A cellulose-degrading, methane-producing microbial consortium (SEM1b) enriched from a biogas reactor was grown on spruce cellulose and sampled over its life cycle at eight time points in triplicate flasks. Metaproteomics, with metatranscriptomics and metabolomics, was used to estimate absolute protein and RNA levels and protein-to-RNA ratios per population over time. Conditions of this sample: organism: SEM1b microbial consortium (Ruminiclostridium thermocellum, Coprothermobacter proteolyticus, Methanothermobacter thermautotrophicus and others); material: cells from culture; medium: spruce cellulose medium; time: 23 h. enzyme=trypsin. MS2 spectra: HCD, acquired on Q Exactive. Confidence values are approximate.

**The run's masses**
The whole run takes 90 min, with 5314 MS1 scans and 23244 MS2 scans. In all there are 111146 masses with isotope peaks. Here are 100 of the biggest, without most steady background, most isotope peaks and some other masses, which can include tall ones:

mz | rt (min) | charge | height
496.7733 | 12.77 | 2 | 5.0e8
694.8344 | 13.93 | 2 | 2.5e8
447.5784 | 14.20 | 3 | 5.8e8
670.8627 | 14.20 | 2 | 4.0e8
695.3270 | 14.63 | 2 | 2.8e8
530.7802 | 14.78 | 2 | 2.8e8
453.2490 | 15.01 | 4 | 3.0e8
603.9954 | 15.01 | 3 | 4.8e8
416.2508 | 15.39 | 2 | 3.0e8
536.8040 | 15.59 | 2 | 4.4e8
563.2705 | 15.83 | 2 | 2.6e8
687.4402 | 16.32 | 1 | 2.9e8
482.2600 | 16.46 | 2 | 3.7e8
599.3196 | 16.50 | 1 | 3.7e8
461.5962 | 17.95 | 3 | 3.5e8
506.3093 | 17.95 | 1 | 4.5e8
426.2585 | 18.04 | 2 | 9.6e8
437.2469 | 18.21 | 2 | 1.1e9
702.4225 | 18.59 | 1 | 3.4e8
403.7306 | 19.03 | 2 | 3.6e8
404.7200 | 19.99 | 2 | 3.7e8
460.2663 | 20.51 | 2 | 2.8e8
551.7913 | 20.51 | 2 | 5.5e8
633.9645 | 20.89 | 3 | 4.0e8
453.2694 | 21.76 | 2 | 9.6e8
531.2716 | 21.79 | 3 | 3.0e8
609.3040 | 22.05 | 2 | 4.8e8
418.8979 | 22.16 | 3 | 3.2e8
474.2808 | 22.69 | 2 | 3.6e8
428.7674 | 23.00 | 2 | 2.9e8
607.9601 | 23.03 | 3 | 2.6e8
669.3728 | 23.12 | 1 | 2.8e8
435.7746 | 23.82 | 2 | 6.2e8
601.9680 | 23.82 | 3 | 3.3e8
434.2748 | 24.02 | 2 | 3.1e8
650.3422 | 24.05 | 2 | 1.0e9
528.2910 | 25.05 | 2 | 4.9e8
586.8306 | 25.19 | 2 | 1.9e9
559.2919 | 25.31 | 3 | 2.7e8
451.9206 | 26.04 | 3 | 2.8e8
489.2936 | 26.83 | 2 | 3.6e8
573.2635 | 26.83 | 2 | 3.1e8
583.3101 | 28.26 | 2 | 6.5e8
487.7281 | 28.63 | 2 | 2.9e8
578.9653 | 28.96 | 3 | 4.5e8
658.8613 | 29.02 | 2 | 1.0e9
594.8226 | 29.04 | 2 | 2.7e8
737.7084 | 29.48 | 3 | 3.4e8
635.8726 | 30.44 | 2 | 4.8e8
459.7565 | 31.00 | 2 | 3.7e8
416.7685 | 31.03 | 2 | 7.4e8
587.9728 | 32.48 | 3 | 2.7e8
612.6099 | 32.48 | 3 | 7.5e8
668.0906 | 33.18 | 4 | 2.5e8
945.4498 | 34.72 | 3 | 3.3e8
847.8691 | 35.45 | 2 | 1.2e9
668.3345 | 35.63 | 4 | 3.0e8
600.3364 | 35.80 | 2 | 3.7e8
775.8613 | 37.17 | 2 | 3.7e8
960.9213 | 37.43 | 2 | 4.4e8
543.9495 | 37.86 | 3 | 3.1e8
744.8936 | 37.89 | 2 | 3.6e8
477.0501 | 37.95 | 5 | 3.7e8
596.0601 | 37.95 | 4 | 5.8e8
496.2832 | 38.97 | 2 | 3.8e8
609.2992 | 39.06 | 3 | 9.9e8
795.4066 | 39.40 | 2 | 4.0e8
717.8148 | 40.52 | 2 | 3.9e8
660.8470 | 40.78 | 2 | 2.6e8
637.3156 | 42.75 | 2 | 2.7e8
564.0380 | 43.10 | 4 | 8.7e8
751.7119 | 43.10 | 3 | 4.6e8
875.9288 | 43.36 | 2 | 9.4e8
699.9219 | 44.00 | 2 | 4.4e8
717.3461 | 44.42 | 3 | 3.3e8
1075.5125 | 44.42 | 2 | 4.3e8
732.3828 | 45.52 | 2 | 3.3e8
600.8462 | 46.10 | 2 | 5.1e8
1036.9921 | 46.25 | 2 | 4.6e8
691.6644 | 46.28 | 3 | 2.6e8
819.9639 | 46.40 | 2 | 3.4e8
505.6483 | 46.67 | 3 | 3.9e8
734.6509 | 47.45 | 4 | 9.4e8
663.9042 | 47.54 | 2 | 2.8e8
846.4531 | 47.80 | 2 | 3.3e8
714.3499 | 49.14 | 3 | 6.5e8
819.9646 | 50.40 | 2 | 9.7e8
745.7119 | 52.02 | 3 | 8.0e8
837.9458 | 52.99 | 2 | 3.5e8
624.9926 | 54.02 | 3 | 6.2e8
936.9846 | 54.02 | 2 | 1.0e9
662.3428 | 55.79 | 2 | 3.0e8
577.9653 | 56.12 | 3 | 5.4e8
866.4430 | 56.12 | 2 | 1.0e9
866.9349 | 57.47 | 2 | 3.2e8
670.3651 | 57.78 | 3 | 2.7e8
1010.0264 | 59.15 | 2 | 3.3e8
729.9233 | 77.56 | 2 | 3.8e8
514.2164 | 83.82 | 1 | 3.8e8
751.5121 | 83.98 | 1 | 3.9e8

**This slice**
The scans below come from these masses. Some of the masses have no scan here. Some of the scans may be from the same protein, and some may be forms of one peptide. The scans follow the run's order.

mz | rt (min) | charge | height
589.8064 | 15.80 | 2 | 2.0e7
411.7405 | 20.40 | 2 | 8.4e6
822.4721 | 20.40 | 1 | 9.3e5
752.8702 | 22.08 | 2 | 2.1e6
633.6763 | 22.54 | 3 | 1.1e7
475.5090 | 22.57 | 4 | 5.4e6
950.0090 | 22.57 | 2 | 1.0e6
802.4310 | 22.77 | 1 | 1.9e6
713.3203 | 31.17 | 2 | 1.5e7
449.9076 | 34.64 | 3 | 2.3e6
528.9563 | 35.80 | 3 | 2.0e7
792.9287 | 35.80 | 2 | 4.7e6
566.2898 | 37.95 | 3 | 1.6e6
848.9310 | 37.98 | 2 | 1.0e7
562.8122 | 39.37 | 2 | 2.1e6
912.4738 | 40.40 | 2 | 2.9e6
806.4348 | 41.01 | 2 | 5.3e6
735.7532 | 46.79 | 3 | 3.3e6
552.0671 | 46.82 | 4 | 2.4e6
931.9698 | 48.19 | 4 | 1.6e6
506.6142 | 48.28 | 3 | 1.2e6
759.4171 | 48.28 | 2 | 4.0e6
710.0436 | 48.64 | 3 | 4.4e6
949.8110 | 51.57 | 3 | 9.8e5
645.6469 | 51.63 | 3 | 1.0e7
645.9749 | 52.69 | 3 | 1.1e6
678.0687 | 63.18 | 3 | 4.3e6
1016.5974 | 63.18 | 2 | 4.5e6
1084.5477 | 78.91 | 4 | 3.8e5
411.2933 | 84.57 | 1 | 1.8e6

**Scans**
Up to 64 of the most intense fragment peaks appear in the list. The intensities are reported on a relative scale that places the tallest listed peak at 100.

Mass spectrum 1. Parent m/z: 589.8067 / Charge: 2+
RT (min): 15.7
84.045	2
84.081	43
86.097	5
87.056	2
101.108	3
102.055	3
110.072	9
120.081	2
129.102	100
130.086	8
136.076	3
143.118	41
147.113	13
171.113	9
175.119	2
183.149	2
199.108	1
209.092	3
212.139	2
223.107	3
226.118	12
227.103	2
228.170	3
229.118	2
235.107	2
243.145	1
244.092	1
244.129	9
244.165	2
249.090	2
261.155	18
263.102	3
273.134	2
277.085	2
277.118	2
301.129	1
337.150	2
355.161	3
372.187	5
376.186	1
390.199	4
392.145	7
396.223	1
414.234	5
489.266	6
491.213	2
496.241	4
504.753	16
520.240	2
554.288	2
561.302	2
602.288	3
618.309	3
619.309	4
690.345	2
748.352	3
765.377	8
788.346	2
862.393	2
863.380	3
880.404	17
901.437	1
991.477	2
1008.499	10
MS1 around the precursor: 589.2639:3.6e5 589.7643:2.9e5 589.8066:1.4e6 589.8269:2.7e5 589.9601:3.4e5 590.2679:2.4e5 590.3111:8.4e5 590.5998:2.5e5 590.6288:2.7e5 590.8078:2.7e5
Fragment matches:
mz,ion
84.05,imm(E-H2O)
84.08,imm(K-NH3)
87.06,imm(N)
101.11,imm(K)
102.06,imm(E)
120.08,imm(F)
129.10,y1-H2O
130.09,y1-NH3
143.12,a2
147.11,y1
171.11,b2
228.17,VK internal
229.12,EV internal
235.11,DF-CO internal
243.15,y2-H2O
244.09,EN internal
244.13,y2-NH3
261.16,y2
263.10,DF internal
277.12,FE internal
372.19,y3-H2O
376.19,FEV internal
390.20,y3
392.15,DFE internal
396.22,b4-H2O
414.23,b4
489.27,y4
491.21,DFEV internal
496.24,y8-NH3²⁺
504.75,y8²⁺
520.24,KDFE internal
554.29,y9²⁺
561.30,b5
618.31,y5
690.35,b6
748.35,y6-NH3
765.38,y6
862.39,y7-H2O
863.38,y7-NH3
880.40,y7
901.44,b8-NH3
991.48,y8-NH3
1008.50,y8
Peptide matches:
#1 AVKDFEVENK, 0.75

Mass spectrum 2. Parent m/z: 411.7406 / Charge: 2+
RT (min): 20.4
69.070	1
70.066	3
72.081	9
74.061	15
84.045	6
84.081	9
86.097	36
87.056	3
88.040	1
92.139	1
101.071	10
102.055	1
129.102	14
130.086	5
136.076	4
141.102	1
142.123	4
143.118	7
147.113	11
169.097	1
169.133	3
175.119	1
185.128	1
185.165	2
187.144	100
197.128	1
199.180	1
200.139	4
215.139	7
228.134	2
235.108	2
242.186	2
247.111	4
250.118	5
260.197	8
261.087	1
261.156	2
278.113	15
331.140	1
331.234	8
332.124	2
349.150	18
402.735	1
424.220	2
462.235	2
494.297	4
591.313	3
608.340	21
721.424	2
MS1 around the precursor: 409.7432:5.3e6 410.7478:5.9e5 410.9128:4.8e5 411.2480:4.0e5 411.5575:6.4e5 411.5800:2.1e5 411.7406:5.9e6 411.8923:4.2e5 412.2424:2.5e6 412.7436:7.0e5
Fragment matches:
mz,ion
74.06,a1
84.08,imm(K-NH3)
86.10,imm(L/I)
87.06,imm(N)
129.10,y1-H2O
130.09,y1-NH3
136.08,imm(Y)
147.11,y1
185.13,AL internal
187.14,a2
197.13,b2-H2O
200.14,IN-CO internal
215.14,b2
228.13,IN internal
235.11,YA internal
242.19,y2-H2O
250.12,NY-CO internal
260.20,y2
278.11,NY internal
331.23,y3
349.15,NYA internal
402.74,parent-H2O²⁺
462.24,INYA internal
494.30,y4
591.31,y5-NH3
608.34,y5
721.42,y6
Peptide matches:
#1 TINYALK, 0.99

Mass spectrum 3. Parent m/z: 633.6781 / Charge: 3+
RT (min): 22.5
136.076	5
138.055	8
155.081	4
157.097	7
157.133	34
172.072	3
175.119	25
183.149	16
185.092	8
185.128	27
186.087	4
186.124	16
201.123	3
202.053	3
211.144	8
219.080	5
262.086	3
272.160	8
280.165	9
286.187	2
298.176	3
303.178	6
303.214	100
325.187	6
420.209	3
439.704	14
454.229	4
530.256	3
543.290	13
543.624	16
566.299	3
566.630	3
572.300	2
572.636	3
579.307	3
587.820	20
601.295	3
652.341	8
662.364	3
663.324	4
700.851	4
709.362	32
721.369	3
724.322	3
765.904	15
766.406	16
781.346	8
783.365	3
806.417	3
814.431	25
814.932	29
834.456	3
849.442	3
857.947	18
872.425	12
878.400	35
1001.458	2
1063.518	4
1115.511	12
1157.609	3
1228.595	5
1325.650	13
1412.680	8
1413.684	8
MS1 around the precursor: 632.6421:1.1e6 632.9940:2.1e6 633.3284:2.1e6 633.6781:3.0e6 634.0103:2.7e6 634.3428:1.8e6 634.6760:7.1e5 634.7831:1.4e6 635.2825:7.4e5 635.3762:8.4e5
Fragment matches:
mz,ion
157.10,SP-CO internal
157.13,a2
175.12,y1
183.15,PL-CO internal
185.09,SP internal
185.13,b2
201.12,LS internal
211.14,PL internal
272.16,b3
280.17,LSP-H2O internal
286.19,y2-NH3
298.18,LSP internal
303.21,y2
325.19,PLN internal
454.23,PLNE internal
543.29,y14³⁺
543.62,y14³⁺ M+1
572.30,y15³⁺
572.64,y15³⁺ M+1
587.82,y10²⁺
652.34,y11²⁺
662.36,y5
700.85,y12-NH3²⁺
709.36,y12²⁺
765.90,y13²⁺
766.41,y13²⁺ M+1
814.43,y14²⁺
814.93,y14²⁺ M+1
849.44,y15-NH3²⁺
857.95,y15²⁺
1157.61,y10-NH3
Peptide matches:
#1 ALSPLNEPTASRPFDKR, 0.99

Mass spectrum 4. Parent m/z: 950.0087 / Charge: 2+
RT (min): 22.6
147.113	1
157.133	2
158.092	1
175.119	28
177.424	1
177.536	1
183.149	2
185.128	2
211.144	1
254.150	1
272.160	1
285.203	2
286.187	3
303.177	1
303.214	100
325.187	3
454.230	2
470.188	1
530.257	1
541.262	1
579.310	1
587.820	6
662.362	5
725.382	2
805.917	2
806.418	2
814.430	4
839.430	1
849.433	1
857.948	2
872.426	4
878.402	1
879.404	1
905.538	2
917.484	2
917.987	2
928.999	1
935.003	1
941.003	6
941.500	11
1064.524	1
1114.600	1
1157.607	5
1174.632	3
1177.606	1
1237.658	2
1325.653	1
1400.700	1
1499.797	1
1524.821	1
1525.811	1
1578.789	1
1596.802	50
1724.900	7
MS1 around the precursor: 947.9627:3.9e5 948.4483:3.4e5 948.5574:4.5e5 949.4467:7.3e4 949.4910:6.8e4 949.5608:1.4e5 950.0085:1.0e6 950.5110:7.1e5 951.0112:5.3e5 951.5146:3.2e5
The same neutral mass as scan 3, in a different charge state and at about the same time. Recurring here: that scan's b2, b3, y1, y2, y5, y10²⁺, y14²⁺ and y15²⁺.
Fragment matches:
mz,ion
157.13,a2
158.09,y1-NH3
175.12,y1
183.15,PL-CO internal
185.13,b2
211.14,PL internal
254.15,b3-H2O
272.16,b3
285.20,y2-H2O
286.19,y2-NH3
303.21,y2
325.19,PLN internal
454.23,PLNE internal
579.31,b6-NH3
587.82,y10²⁺
662.36,y5
725.38,b7
805.92,y14-NH3²⁺
806.42,y14-NH3²⁺ M+1
814.43,y14²⁺
849.43,y15-NH3²⁺
857.95,y15²⁺
941.00,parent-H2O²⁺
941.50,parent-NH3²⁺
1064.52,b11-NH3
1157.61,y10-NH3
1174.63,y10
1237.66,b12
1400.70,y12-NH3
1578.79,b15-H2O
1596.80,b15
1724.90,b16
Peptide matches:
#1 ALSPLNEPTASRPFDKR, 0.90

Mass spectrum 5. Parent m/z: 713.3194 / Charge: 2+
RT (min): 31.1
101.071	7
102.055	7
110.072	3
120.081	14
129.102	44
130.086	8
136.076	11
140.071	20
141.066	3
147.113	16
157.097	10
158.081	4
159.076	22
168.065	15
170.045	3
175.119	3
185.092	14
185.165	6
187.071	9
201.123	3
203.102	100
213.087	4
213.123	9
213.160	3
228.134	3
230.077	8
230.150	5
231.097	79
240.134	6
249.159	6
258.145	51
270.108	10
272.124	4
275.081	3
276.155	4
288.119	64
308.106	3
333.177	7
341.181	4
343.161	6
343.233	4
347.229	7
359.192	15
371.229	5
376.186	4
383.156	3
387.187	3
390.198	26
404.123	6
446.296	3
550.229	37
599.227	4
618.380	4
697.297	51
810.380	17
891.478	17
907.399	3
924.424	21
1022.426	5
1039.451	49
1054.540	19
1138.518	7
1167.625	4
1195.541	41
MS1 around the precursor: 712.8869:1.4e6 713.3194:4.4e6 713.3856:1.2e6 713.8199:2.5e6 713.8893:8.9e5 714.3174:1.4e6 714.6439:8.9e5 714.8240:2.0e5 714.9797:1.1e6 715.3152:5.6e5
Fragment matches:
mz,ion
102.06,imm(E)
120.08,imm(F)
129.10,y1-H2O
130.09,y1-NH3
147.11,y1
157.10,GV internal
159.08,EG-CO internal
187.07,EG internal
203.10,a2
213.09,b2-H2O
228.13,NL internal
230.08,DN internal
231.10,b2
258.15,y2-H2O
270.11,b3-H2O
272.12,GVD internal
275.08,C(+57.02)GG internal
276.16,y2
288.12,b3
308.11,FC(+57.02) internal
333.18,y3
343.16,DNL internal
359.19,a4
387.19,b4
390.20,y4
404.12,C(+57.02)GGE internal
550.23,y5
599.23,b6-NH3
697.30,y6
810.38,y7
907.40,y8-NH3
924.42,y8
1022.43,y9-NH3
1039.45,y9
1138.52,y10
1195.54,y11
Peptide matches:
#1 TEGVDNLFC(+57.02)GGEK, 0.75

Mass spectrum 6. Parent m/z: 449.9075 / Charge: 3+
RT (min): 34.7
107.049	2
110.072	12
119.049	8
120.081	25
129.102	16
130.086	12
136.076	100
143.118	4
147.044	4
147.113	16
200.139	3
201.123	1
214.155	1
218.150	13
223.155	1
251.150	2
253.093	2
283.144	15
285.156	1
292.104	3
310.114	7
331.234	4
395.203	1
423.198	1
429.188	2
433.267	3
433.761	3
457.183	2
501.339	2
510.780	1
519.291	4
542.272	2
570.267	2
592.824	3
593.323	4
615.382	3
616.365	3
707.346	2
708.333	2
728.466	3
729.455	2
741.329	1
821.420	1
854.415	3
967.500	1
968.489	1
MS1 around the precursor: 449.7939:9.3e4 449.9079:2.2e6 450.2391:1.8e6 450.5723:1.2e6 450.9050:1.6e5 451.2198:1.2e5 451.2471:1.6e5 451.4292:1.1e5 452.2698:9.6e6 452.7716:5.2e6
Fragment matches:
mz,ion
110.07,imm(H)
120.08,imm(F)
129.10,y1-H2O
130.09,y1-NH3
136.08,imm(Y)
147.11,y1
200.14,y2-H2O
201.12,y2-NH3
218.15,y2
223.16,HL-CO internal
251.15,HL internal
253.09,DH internal
283.14,a2
285.16,LNG internal
310.11,GDH internal
331.23,y3
423.20,GDHL internal
433.27,y8²⁺
457.18,FGDH internal
501.34,y5
510.78,y10-NH3²⁺
519.29,y10²⁺
592.82,y11²⁺
593.32,y11²⁺ M+1
615.38,y6
728.47,y7
Peptide matches:
#1 YFGDHLNGLLAK, 0.99

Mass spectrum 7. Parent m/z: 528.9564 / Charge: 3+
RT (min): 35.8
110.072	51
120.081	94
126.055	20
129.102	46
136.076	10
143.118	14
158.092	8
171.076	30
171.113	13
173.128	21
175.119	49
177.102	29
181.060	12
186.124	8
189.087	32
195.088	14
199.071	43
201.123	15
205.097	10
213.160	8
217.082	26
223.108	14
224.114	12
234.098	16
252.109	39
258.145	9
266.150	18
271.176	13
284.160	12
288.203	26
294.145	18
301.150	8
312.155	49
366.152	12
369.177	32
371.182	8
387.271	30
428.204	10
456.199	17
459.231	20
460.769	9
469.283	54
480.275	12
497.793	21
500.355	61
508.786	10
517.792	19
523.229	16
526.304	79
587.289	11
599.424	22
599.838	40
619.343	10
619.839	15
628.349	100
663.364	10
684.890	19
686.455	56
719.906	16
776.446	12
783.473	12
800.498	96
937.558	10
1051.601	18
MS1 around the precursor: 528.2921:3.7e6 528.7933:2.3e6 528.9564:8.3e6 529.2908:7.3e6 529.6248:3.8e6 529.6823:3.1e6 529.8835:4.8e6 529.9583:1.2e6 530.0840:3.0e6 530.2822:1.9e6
Fragment matches:
mz,ion
110.07,imm(H)
120.08,imm(F)
143.12,LG-CO internal
158.09,y1-NH3
171.11,LG internal
173.13,SL-CO internal
175.12,y1
177.10,GF-CO internal
189.09,a2
195.09,GH internal
199.07,b2-H2O
201.12,SL internal
205.10,GF internal
213.16,VL internal
217.08,b2
224.11,HN-CO internal
252.11,HN internal
258.15,SLG internal
271.18,y2-NH3
288.20,y2
301.15,NSV internal
312.16,b3-H2O
366.15,GGHN internal
369.18,b4-H2O
387.27,y3
460.77,y8-NH3²⁺
469.28,y8²⁺
497.79,y9²⁺
500.36,y4
517.79,y10-NH3²⁺
526.30,y10²⁺
599.42,y5
599.84,y11²⁺
619.34,y12-H2O²⁺
619.84,y12-NH3²⁺
628.35,y12²⁺
684.89,y13²⁺
686.46,y6
783.47,y7-NH3
800.50,y7
937.56,y8
1051.60,y10
Peptide matches:
#1 ESLGFGGHNSVLVLR, 0.99

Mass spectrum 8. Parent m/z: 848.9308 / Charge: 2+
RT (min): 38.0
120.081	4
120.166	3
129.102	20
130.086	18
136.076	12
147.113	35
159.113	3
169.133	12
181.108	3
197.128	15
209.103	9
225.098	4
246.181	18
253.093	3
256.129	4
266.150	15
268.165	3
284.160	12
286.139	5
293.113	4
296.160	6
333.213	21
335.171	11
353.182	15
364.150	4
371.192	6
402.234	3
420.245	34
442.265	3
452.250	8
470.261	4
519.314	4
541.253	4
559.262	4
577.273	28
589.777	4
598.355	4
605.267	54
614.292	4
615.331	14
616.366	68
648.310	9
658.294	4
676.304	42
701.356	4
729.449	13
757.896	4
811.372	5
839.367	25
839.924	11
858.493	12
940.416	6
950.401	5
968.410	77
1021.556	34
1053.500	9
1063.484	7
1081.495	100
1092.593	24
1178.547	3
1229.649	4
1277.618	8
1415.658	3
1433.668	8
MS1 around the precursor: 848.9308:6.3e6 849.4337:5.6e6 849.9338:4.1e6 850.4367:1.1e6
Fragment matches:
mz,ion
129.10,y1-H2O
130.09,y1-NH3
136.08,imm(Y)
147.11,y1
169.13,PV-CO internal
181.11,HA-CO internal
197.13,PV internal
209.10,HA internal
225.10,DH-CO internal
246.18,y2
253.09,DH internal
266.15,PVS-H2O internal
268.17,a3
284.16,PVS internal
286.14,LGD internal
293.11,YE internal
296.16,b3
333.21,y3
335.17,b4-H2O
353.18,b4
364.15,AYE internal
371.19,PVSS internal
402.23,y4-H2O
420.25,y4
470.26,PVSSV internal
519.31,y5
541.25,b10²⁺
577.27,a6
589.78,b11²⁺
598.36,y6-H2O
605.27,b6
615.33,y11²⁺
616.37,y6
648.31,a7
658.29,b7-H2O
676.30,b7
701.36,y13²⁺
729.45,y7
757.90,y14²⁺
811.37,a8
839.37,b8
839.92,parent-H2O²⁺
858.49,y8
940.42,a9
950.40,b9-H2O
968.41,b9
1021.56,y9
1053.50,a10
1063.48,b10-H2O
1081.50,b10
1092.59,y10
1178.55,b11
1229.65,y11
1277.62,b12
1433.67,b14-H2O
Peptide matches:
#1 (-17.03)-QALGDHAYEIPVSSVK, 0.99

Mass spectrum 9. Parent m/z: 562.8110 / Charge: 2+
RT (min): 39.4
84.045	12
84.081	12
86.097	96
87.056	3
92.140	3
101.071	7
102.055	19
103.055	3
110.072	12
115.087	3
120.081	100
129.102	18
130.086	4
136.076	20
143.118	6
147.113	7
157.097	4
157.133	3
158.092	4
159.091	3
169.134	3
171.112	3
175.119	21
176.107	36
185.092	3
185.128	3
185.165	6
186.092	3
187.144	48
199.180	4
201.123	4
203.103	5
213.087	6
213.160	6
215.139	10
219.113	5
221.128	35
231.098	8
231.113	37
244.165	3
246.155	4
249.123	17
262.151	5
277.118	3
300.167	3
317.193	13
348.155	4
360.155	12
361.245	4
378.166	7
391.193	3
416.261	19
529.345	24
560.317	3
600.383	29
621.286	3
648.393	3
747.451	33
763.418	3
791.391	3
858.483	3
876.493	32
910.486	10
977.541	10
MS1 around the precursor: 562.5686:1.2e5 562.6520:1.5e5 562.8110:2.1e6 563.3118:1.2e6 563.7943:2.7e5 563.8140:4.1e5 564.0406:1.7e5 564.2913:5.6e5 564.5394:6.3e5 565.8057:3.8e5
Fragment matches:
mz,ion
86.10,imm(L/I)
120.08,imm(F)
143.12,VA-CO internal
157.13,AL-CO internal
158.09,y1-NH3
171.11,VA internal
175.12,y1
185.13,AL internal
185.17,LV-CO internal
203.10,TQ(+0.98)-CO internal
213.09,TQ(+0.98)-H2O internal
213.16,LV internal
219.11,FA internal
221.13,a2
231.10,TQ(+0.98) internal
231.11,b2-H2O
246.16,y2
249.12,b2
277.12,Q(+0.98)F internal
300.17,y3-NH3
317.19,y3
348.16,Q(+0.98)FA internal
360.16,b3-H2O
378.17,b3
416.26,y4
529.35,y5
600.38,y6
747.45,y7
791.39,b7-NH3
876.49,y8
977.54,y9
Peptide matches:
#1 FTQ(+0.98)FALVAAR, 0.99

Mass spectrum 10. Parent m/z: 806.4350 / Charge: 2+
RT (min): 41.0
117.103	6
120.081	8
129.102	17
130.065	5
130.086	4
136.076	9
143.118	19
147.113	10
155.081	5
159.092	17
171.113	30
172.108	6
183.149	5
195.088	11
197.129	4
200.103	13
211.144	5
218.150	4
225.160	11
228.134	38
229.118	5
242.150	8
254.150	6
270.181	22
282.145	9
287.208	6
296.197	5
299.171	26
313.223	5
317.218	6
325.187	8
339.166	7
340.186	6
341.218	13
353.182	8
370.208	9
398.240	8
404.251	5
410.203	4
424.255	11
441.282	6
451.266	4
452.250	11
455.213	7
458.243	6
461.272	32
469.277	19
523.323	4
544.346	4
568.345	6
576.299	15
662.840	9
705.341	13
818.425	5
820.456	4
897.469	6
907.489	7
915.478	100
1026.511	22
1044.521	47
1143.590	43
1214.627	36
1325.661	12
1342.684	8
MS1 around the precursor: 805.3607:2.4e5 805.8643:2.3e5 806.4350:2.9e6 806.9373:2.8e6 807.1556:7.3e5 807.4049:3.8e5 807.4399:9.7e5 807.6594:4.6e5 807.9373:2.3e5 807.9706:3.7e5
Fragment matches:
mz,ion
129.10,y1-H2O
130.09,y1-NH3
143.12,a2
147.11,y1
171.11,b2
172.11,QA-CO internal
183.15,PL-CO internal
200.10,QA internal
211.14,PL internal
228.13,VQ internal
229.12,VE internal
270.18,b3
299.17,VQA internal
317.22,y3
340.19,EPL internal
341.22,LVQ internal
398.24,b4
404.25,y4
441.28,a5
451.27,b5-H2O
452.25,b5-NH3
455.21,PLED internal
458.24,y9²⁺
461.27,y5
469.28,b5
568.35,b6
576.30,y6
662.84,y13-H2O²⁺
705.34,y7
818.43,y8
897.47,y9-H2O
915.48,y9
1026.51,y10-H2O
1044.52,y10
1143.59,y11
1214.63,y12
1325.66,y13-NH3
1342.68,y13
Peptide matches:
#1 GLVQAVEPLEDGSGLK, 0.99

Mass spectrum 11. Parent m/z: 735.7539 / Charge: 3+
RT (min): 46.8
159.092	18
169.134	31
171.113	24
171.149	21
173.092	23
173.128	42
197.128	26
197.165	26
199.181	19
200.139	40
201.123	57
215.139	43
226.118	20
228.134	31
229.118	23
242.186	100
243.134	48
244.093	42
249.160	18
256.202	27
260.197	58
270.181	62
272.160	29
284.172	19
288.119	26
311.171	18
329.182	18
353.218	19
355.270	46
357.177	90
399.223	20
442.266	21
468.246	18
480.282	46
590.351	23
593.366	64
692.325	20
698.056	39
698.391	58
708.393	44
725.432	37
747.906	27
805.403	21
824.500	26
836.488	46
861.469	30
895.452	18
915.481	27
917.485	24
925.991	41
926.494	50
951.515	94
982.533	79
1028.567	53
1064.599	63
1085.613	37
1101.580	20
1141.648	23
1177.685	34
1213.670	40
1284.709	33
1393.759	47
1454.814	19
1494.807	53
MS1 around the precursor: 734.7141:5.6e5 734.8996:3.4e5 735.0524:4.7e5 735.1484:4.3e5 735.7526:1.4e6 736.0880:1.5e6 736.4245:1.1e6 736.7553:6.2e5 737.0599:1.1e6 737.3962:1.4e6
Fragment matches:
mz,ion
169.13,b3-H2O²⁺
171.11,IG internal
197.13,IT-H2O internal
200.14,NI-CO internal
201.12,ID-CO internal
215.14,IT internal
228.13,NI internal
229.12,ID internal
242.19,b2
243.13,IE internal
244.09,EN internal
260.20,y2
311.17,NIT-H2O internal
329.18,NIT internal
355.27,b3
357.18,IEN internal
480.28,y4
593.37,y5
698.06,y18³⁺
698.39,y18³⁺ M+1
708.39,y6
747.91,y13²⁺
836.49,y7
861.47,y15²⁺
917.49,y16-NH3²⁺
925.99,y16²⁺
926.49,y16²⁺ M+1
951.52,y8
982.53,y17²⁺
1028.57,b9
1064.60,y9
1141.65,b10
1177.69,y10
1393.76,y12
1494.81,y13
Peptide matches:
#1 IKIENITSELIDKDIGYIK, 0.99

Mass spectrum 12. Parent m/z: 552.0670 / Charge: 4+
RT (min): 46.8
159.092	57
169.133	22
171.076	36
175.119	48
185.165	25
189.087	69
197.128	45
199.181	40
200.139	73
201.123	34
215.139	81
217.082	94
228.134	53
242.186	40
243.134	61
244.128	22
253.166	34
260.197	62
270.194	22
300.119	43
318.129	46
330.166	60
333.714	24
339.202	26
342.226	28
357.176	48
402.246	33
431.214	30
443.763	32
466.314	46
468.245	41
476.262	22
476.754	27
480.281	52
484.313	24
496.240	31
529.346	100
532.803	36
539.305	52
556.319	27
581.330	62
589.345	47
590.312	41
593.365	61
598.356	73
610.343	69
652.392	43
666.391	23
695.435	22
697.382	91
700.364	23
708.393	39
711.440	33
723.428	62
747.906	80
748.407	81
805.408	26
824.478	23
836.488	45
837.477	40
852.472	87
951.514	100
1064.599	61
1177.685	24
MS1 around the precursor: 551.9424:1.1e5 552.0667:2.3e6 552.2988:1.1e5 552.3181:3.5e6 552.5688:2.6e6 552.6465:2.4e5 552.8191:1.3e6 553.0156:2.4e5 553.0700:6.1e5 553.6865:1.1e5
The same neutral mass as scan 11, in a different charge state and at about the same time. Shared peaks include scan 11's y4, y5, y6, y7, y8, y9, y10 and y13²⁺.
Fragment matches:
mz,ion
169.13,b3-H2O²⁺
242.19,b2
260.20,y2
300.12,TSE-H2O internal
318.13,TSE internal
330.17,SEL internal
357.18,IEN internal
431.21,ITSE internal
476.26,y8²⁺
480.28,y4
484.31,b4
532.80,y9²⁺
581.33,b5-NH3
589.35,y10²⁺
593.37,y5
598.36,b5
697.38,y12²⁺
708.39,y6
711.44,b6
747.91,y13²⁺
748.41,y13²⁺ M+1
836.49,y7
951.51,y8
1064.60,y9
1177.69,y10
Peptide matches:
#1 IKIENITSELIDKDIGYIK, 0.99

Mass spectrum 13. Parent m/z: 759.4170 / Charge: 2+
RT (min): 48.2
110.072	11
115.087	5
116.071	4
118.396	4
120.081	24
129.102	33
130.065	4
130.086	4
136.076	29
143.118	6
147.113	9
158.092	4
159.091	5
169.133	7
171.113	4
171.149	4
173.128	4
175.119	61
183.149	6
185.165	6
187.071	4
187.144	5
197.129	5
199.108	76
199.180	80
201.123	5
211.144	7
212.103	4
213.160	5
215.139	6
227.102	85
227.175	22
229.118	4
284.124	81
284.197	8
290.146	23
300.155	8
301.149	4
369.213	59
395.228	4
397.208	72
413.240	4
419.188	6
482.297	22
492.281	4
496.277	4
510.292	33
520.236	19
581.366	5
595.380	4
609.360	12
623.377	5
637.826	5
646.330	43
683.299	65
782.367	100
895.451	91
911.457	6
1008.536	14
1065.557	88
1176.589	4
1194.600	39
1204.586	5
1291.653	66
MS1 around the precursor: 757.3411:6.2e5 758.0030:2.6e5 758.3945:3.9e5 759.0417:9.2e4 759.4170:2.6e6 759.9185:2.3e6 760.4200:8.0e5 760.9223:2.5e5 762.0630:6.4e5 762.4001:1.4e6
Fragment matches:
mz,ion
136.08,imm(Y)
143.12,GL-CO internal
158.09,y1-NH3
171.11,GL internal
175.12,y1
183.15,LP-CO internal
185.17,IV-CO internal
187.07,EG internal
199.11,PE-CO internal
199.18,a2
211.14,LP internal
213.16,IV internal
227.10,PE internal
227.18,b2
284.12,PEG internal
284.20,GLI internal
290.15,y2
300.16,EGL internal
397.21,LPEG internal
413.24,EGLI internal
419.19,y3
482.30,a5
492.28,b5-H2O
510.29,b5
520.24,y4
595.38,a6
609.36,PEGLIV internal
623.38,b6
646.33,y11²⁺
683.30,y5
782.37,y6
895.45,y7
1008.54,y8
1065.56,y9
1176.59,y10-H2O
1194.60,y10
1291.65,y11
Peptide matches:
#1 LLPEGLIVYTEDR, 0.99

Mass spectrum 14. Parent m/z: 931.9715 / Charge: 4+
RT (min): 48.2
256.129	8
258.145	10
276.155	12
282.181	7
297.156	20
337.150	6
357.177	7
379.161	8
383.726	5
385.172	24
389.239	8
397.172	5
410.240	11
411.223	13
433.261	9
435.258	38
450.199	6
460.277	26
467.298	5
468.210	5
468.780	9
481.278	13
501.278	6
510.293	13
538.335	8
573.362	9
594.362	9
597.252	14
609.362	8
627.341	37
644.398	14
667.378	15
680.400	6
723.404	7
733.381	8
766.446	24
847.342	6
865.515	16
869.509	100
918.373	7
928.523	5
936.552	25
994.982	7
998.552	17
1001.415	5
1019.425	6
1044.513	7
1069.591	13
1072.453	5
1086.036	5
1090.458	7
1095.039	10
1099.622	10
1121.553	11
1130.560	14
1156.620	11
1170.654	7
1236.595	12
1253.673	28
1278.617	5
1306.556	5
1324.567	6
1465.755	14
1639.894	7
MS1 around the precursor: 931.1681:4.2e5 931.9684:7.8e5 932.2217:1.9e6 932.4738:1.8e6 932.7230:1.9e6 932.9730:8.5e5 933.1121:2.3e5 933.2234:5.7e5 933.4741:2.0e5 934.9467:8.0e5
Fragment matches:
mz,ion
256.13,PSA internal
258.15,y2-H2O
276.16,y2
282.18,PLA internal
297.16,PQA internal
383.73,b8²⁺
385.17,TAPD internal
389.24,y3
397.17,PDPS internal
410.24,PQAI internal
411.22,PLAE internal
433.26,b9²⁺
435.26,y8²⁺
460.28,y4
467.30,b5
468.21,PDPSA internal
468.78,b10²⁺
481.28,PQAIA internal
510.29,PLAEV internal
538.34,b6
573.36,y5
594.36,PQAIAI internal
597.25,PDPSAE internal
609.36,PLAEVV internal
627.34,y12²⁺
644.40,y6
667.38,b7
733.38,y14²⁺
766.45,b8
865.52,b9
869.51,y8
936.55,b10
994.98,b19²⁺
998.55,y9
1044.51,b20²⁺
1069.59,y10
1086.04,b21-H2O²⁺
1095.04,b21²⁺
1099.62,b11
1121.55,b22-H2O²⁺
1130.56,b22²⁺
1156.62,y11
1170.65,b12
1236.60,b24²⁺
1253.67,y12
1465.76,y14
Peptide matches:
#1 GAKPLAEVVAYAATC(+57.02)DAYHVTAPDPSAEPQAIAIEK, 0.99

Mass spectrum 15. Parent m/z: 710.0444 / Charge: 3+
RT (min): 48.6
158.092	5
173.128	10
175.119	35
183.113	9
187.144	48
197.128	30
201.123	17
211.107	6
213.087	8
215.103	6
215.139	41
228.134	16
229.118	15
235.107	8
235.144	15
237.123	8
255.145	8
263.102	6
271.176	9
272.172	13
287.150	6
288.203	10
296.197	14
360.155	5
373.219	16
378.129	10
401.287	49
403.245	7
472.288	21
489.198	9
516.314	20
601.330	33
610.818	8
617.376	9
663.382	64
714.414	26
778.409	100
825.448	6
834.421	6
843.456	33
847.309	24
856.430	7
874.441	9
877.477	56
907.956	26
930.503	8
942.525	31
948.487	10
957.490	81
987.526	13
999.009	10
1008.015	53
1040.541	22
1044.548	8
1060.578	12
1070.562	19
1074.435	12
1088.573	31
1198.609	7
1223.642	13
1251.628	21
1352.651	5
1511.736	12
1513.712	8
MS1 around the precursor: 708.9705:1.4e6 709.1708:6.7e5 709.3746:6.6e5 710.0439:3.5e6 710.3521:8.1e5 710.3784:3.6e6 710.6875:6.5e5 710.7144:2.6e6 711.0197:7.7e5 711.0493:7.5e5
Fragment matches:
mz,ion
158.09,y1-NH3
173.13,TV-CO internal
175.12,y1
183.11,TV-H2O internal
187.14,a2
197.13,b2-H2O
201.12,TV internal
215.10,VD internal
215.14,b2
229.12,DI internal
235.11,DF-CO internal
263.10,DF internal
271.18,y2-NH3
288.20,y2
296.20,b3-H2O
378.13,DFD internal
401.29,y3
403.25,VFR internal
516.31,y4
617.38,b5
663.38,y5
778.41,y6
834.42,y14²⁺
877.48,y7
907.96,y15²⁺
930.50,b8
948.49,y16-H2O²⁺
957.49,y16²⁺
987.53,b9
999.01,y17-H2O²⁺
1008.02,y17²⁺
1040.54,y8
1060.58,a10
1070.56,b10-H2O
1088.57,b10
1198.61,y10
1223.64,a11
1251.63,b11
1511.74,y13
Peptide matches:
#1 ITVFRPSEGTYVDFDIIR, 0.99

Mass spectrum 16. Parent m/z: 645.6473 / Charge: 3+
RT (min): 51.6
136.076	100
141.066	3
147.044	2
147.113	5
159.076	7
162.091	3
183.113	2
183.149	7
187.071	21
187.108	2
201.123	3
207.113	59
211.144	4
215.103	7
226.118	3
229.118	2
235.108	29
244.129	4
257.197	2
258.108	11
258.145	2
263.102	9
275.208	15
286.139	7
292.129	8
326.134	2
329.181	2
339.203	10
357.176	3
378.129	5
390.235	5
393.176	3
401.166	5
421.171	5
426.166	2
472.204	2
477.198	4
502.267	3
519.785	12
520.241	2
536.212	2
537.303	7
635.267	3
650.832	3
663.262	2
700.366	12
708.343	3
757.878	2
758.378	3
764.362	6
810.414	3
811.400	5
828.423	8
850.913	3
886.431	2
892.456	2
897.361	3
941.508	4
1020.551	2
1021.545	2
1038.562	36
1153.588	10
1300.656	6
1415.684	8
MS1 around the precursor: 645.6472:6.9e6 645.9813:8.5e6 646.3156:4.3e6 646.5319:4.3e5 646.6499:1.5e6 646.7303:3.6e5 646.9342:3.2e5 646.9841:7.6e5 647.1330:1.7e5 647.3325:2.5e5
Fragment matches:
mz,ion
136.08,imm(Y)
147.11,y1
159.08,GE-CO internal
183.15,PL-CO internal
187.07,GE internal
187.11,y3-NH3²⁺
201.12,EV-CO internal
207.11,a2
211.14,PL internal
215.10,VD internal
229.12,EV internal
235.11,b2
244.13,DK internal
257.20,y2-H2O
258.11,AGE internal
263.10,DF internal
275.21,y2
286.14,GEV internal
292.13,b3
339.20,PLQ internal
357.18,AGEV internal
378.13,DFD internal
390.24,y3
393.18,a4
401.17,GEVD internal
421.17,b4
426.17,YFD internal
477.20,VDFD internal
502.27,PLQY internal
519.79,y8²⁺
520.24,b5
537.30,y4
635.27,b6
650.83,y10²⁺
700.37,y5
708.34,y11²⁺
757.88,y12²⁺
758.38,y12²⁺ M+1
764.36,PLQYFD internal
810.41,y6-H2O
811.40,y6-NH3
828.42,y6
850.91,y14²⁺
886.43,y15²⁺
897.36,b8
941.51,y7
1020.55,y8-H2O
1038.56,y8
1153.59,y9
1300.66,y10
1415.68,y11
Peptide matches:
#1 YAGEVDFDPLQYFDKK, 0.99

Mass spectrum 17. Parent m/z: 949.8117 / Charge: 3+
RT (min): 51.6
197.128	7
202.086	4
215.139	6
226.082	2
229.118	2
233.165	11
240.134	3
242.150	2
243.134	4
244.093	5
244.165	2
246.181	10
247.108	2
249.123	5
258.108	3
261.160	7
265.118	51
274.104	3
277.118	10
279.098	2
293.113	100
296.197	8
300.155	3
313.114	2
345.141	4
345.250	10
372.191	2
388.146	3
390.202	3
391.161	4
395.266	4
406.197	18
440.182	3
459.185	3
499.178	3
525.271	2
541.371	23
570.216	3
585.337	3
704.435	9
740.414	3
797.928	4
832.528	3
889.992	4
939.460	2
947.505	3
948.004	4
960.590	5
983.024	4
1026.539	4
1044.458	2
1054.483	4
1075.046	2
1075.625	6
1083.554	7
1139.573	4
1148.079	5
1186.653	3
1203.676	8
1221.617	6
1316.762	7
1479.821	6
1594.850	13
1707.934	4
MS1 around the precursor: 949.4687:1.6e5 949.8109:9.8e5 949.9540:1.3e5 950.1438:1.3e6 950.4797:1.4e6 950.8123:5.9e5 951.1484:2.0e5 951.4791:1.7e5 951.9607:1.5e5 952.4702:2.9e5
Fragment matches: none made
Peptide matches: unassigned

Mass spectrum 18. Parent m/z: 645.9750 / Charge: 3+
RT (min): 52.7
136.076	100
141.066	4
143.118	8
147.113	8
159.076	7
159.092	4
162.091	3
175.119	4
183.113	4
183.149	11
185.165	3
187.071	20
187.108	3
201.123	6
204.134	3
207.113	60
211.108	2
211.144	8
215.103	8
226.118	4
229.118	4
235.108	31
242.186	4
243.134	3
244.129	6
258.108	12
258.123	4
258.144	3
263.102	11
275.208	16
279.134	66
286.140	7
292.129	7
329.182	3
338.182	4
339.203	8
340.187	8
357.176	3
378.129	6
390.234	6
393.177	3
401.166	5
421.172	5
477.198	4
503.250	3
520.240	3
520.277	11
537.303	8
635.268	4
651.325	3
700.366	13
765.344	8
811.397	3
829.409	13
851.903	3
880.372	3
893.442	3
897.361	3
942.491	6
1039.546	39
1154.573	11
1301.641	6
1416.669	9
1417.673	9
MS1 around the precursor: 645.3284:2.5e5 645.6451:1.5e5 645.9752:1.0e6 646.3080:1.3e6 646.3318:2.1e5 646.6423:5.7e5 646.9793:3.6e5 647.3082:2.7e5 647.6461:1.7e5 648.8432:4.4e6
Against scan 16, this peptide measures about 0.98 Da heavier. Recurring here: scan 16's b5, b6, b8, y1, y2, y3, y4 and y5. Moved by the same mass, divided by the ion's charge: scan 16's y6 to 829.41, y7 to 942.49, y8 to 1039.55, y8²⁺ to 520.28, y9 to 1154.57.
Fragment matches:
mz,ion
136.08,imm(Y)
147.11,y1
159.08,GE-CO internal
183.15,PL-CO internal
187.07,GE internal
187.11,y3-NH3²⁺
201.12,EV-CO internal
207.11,a2
211.11,EV-H2O internal
211.14,PL internal
215.10,VD internal
229.12,EV internal
235.11,b2
243.13,LQ(+0.98) internal
244.13,DK internal
258.11,AGE internal
263.10,DF internal
275.21,y2
286.14,GEV internal
292.13,b3
340.19,PLQ(+0.98) internal
357.18,AGEV internal
378.13,DFD internal
390.23,y3
393.18,a4
401.17,GEVD internal
421.17,b4
477.20,VDFD internal
503.25,PLQ(+0.98)Y internal
520.24,b5
520.28,y8²⁺
537.30,y4
635.27,b6
651.33,y10²⁺
700.37,y5
765.34,PLQ(+0.98)YFD internal
811.40,y6-H2O
829.41,y6
897.36,b8
942.49,y7
1039.55,y8
1154.57,y9
1301.64,y10
1416.67,y11
1417.67,y11 M+1
Peptide matches:
#1 YAGEVDFDPLQ(+0.98)YFDKK, 0.99

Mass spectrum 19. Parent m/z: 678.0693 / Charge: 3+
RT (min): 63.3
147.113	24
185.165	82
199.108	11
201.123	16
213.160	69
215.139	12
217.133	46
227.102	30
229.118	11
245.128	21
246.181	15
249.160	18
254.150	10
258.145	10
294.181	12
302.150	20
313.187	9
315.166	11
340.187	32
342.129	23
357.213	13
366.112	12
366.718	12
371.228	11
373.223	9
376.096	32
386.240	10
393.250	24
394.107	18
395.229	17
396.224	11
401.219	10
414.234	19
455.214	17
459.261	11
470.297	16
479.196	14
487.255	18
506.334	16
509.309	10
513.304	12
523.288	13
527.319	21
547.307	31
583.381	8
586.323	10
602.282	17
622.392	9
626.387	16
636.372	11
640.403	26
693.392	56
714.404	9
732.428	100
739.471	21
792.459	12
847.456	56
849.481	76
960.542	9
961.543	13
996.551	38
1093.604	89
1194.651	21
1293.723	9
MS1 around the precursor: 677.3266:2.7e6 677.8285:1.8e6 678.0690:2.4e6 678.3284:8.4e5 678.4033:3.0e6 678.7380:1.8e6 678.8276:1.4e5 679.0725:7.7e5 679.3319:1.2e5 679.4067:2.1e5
Fragment matches:
mz,ion
147.11,y1
185.17,a2
199.11,TP internal
201.12,VT internal
213.16,b2
215.14,IT internal
217.13,PF-CO internal
245.13,PF internal
258.15,TGV internal
294.18,y2
302.15,PFG internal
313.19,GVGV internal
315.17,TGVG internal
357.21,GVVT internal
371.23,VITG internal
395.23,y3
401.22,PFGV internal
523.29,y4
547.31,y10²⁺
583.38,b6
622.39,b7-H2O
636.37,y5
640.40,b7
693.39,y6
739.47,b8
792.46,y7
849.48,y8
996.55,y9
1093.60,y10
1194.65,y11
1293.72,y12
Peptide matches:
#1 IVITGVGVVTPFGVGLQTFK, 0.99

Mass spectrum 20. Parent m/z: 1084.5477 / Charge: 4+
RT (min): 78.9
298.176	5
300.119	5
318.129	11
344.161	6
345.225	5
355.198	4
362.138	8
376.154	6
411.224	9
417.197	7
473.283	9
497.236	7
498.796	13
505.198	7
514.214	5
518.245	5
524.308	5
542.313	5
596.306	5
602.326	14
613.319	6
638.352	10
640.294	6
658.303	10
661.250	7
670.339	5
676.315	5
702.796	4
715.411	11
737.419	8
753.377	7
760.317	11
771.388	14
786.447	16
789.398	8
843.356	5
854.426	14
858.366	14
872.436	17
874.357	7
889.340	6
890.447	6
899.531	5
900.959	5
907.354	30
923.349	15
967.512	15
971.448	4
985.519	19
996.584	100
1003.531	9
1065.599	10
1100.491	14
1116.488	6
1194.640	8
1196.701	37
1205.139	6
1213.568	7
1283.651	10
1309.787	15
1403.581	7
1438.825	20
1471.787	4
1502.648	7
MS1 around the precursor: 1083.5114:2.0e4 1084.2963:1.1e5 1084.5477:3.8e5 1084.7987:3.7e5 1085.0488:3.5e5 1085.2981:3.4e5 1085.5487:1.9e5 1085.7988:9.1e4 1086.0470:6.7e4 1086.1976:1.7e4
Fragment matches:
mz,ion
411.22,y3
524.31,y4
638.35,y5
737.42,y6
872.44,b16²⁺
900.96,b17²⁺
1065.60,y9
1194.64,y10
1283.65,b12
Peptide matches:
#1 EAIEAAQLKDVDPYTVGVVFASGM(+15.99)GGLEYLESQIVNLYTK isolated at M+1, 0.60

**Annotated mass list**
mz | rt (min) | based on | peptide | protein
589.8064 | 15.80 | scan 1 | AVKDFEVENK (uncertain) | -
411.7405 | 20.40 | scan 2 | TINYALK | fabF
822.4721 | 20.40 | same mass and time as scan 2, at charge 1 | TINYALK | fabF
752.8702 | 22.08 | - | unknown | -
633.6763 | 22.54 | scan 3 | ALSPLNEPTASRPFDKR | fabF
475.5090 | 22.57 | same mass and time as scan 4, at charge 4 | ALSPLNEPTASRPFDKR | fabF
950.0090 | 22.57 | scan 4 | ALSPLNEPTASRPFDKR | fabF
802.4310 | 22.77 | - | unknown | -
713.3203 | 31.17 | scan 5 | TEGVDNLFC(+57.02)GGEK (uncertain) | -
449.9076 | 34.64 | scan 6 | YFGDHLNGLLAK | Carboxyl-terminal protease (A3DGJ9)
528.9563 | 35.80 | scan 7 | ESLGFGGHNSVLVLR | fabF
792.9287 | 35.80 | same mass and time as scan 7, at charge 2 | ESLGFGGHNSVLVLR | fabF
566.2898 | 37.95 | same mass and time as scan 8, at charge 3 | (-17.03)-QALGDHAYEIPVSSVK | fabF
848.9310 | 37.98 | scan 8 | (-17.03)-QALGDHAYEIPVSSVK | fabF
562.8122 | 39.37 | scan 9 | FTQ(+0.98)FALVAAR | fabF
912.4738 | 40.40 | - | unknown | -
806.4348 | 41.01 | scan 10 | GLVQAVEPLEDGSGLK | Carboxyl-terminal protease (A3DGJ9)
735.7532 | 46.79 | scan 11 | IKIENITSELIDKDIGYIK | Carboxyl-terminal protease (A3DGJ9)
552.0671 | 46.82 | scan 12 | IKIENITSELIDKDIGYIK | Carboxyl-terminal protease (A3DGJ9)
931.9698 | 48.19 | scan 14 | GAKPLAEVVAYAATC(+57.02)DAYHVTAPDPSAEPQAIAIEK | fabF
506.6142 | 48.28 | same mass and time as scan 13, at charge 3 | LLPEGLIVYTEDR | Carboxyl-terminal protease (A3DGJ9)
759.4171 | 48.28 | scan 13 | LLPEGLIVYTEDR | Carboxyl-terminal protease (A3DGJ9)
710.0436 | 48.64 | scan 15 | ITVFRPSEGTYVDFDIIR | Carboxyl-terminal protease (A3DGJ9)
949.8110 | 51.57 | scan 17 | unknown | -
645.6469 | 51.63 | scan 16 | YAGEVDFDPLQYFDKK | fabF
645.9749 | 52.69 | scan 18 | YAGEVDFDPLQ(+0.98)YFDKK | fabF
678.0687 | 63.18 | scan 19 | IVITGVGVVTPFGVGLQTFK | fabF
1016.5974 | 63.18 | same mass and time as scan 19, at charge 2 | IVITGVGVVTPFGVGLQTFK | fabF
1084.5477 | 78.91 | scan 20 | EAIEAAQLKDVDPYTVGVVFASGM(+15.99)GGLEYLESQIVNLYTK isolated at M+1 (uncertain) | fabF, if the peptide is right
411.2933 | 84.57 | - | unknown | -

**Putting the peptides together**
- Scans 2, 3, 4, 7, 8, 9, 14, 16, 18 and 19: 8 peptides of 3-oxoacyl-[acyl-carrier-protein] synthase 2 (fabF, B5Y774, Coprothermobacter proteolyticus). These scans cover residues 4-23, 46-61, 69-78, 202-218, 243-278, 313-328 and 381-402 of its 406 residues. Scan 20 may belong here too.
- Scans 6, 10, 11, 12, 13 and 15: 5 peptides of Carboxyl-terminal protease (Cthe_1857, A3DGJ9, Acetivibrio thermocellus). These scans cover residues 202-219, 222-240, 251-262, 289-301 and 355-370 of its 429 residues.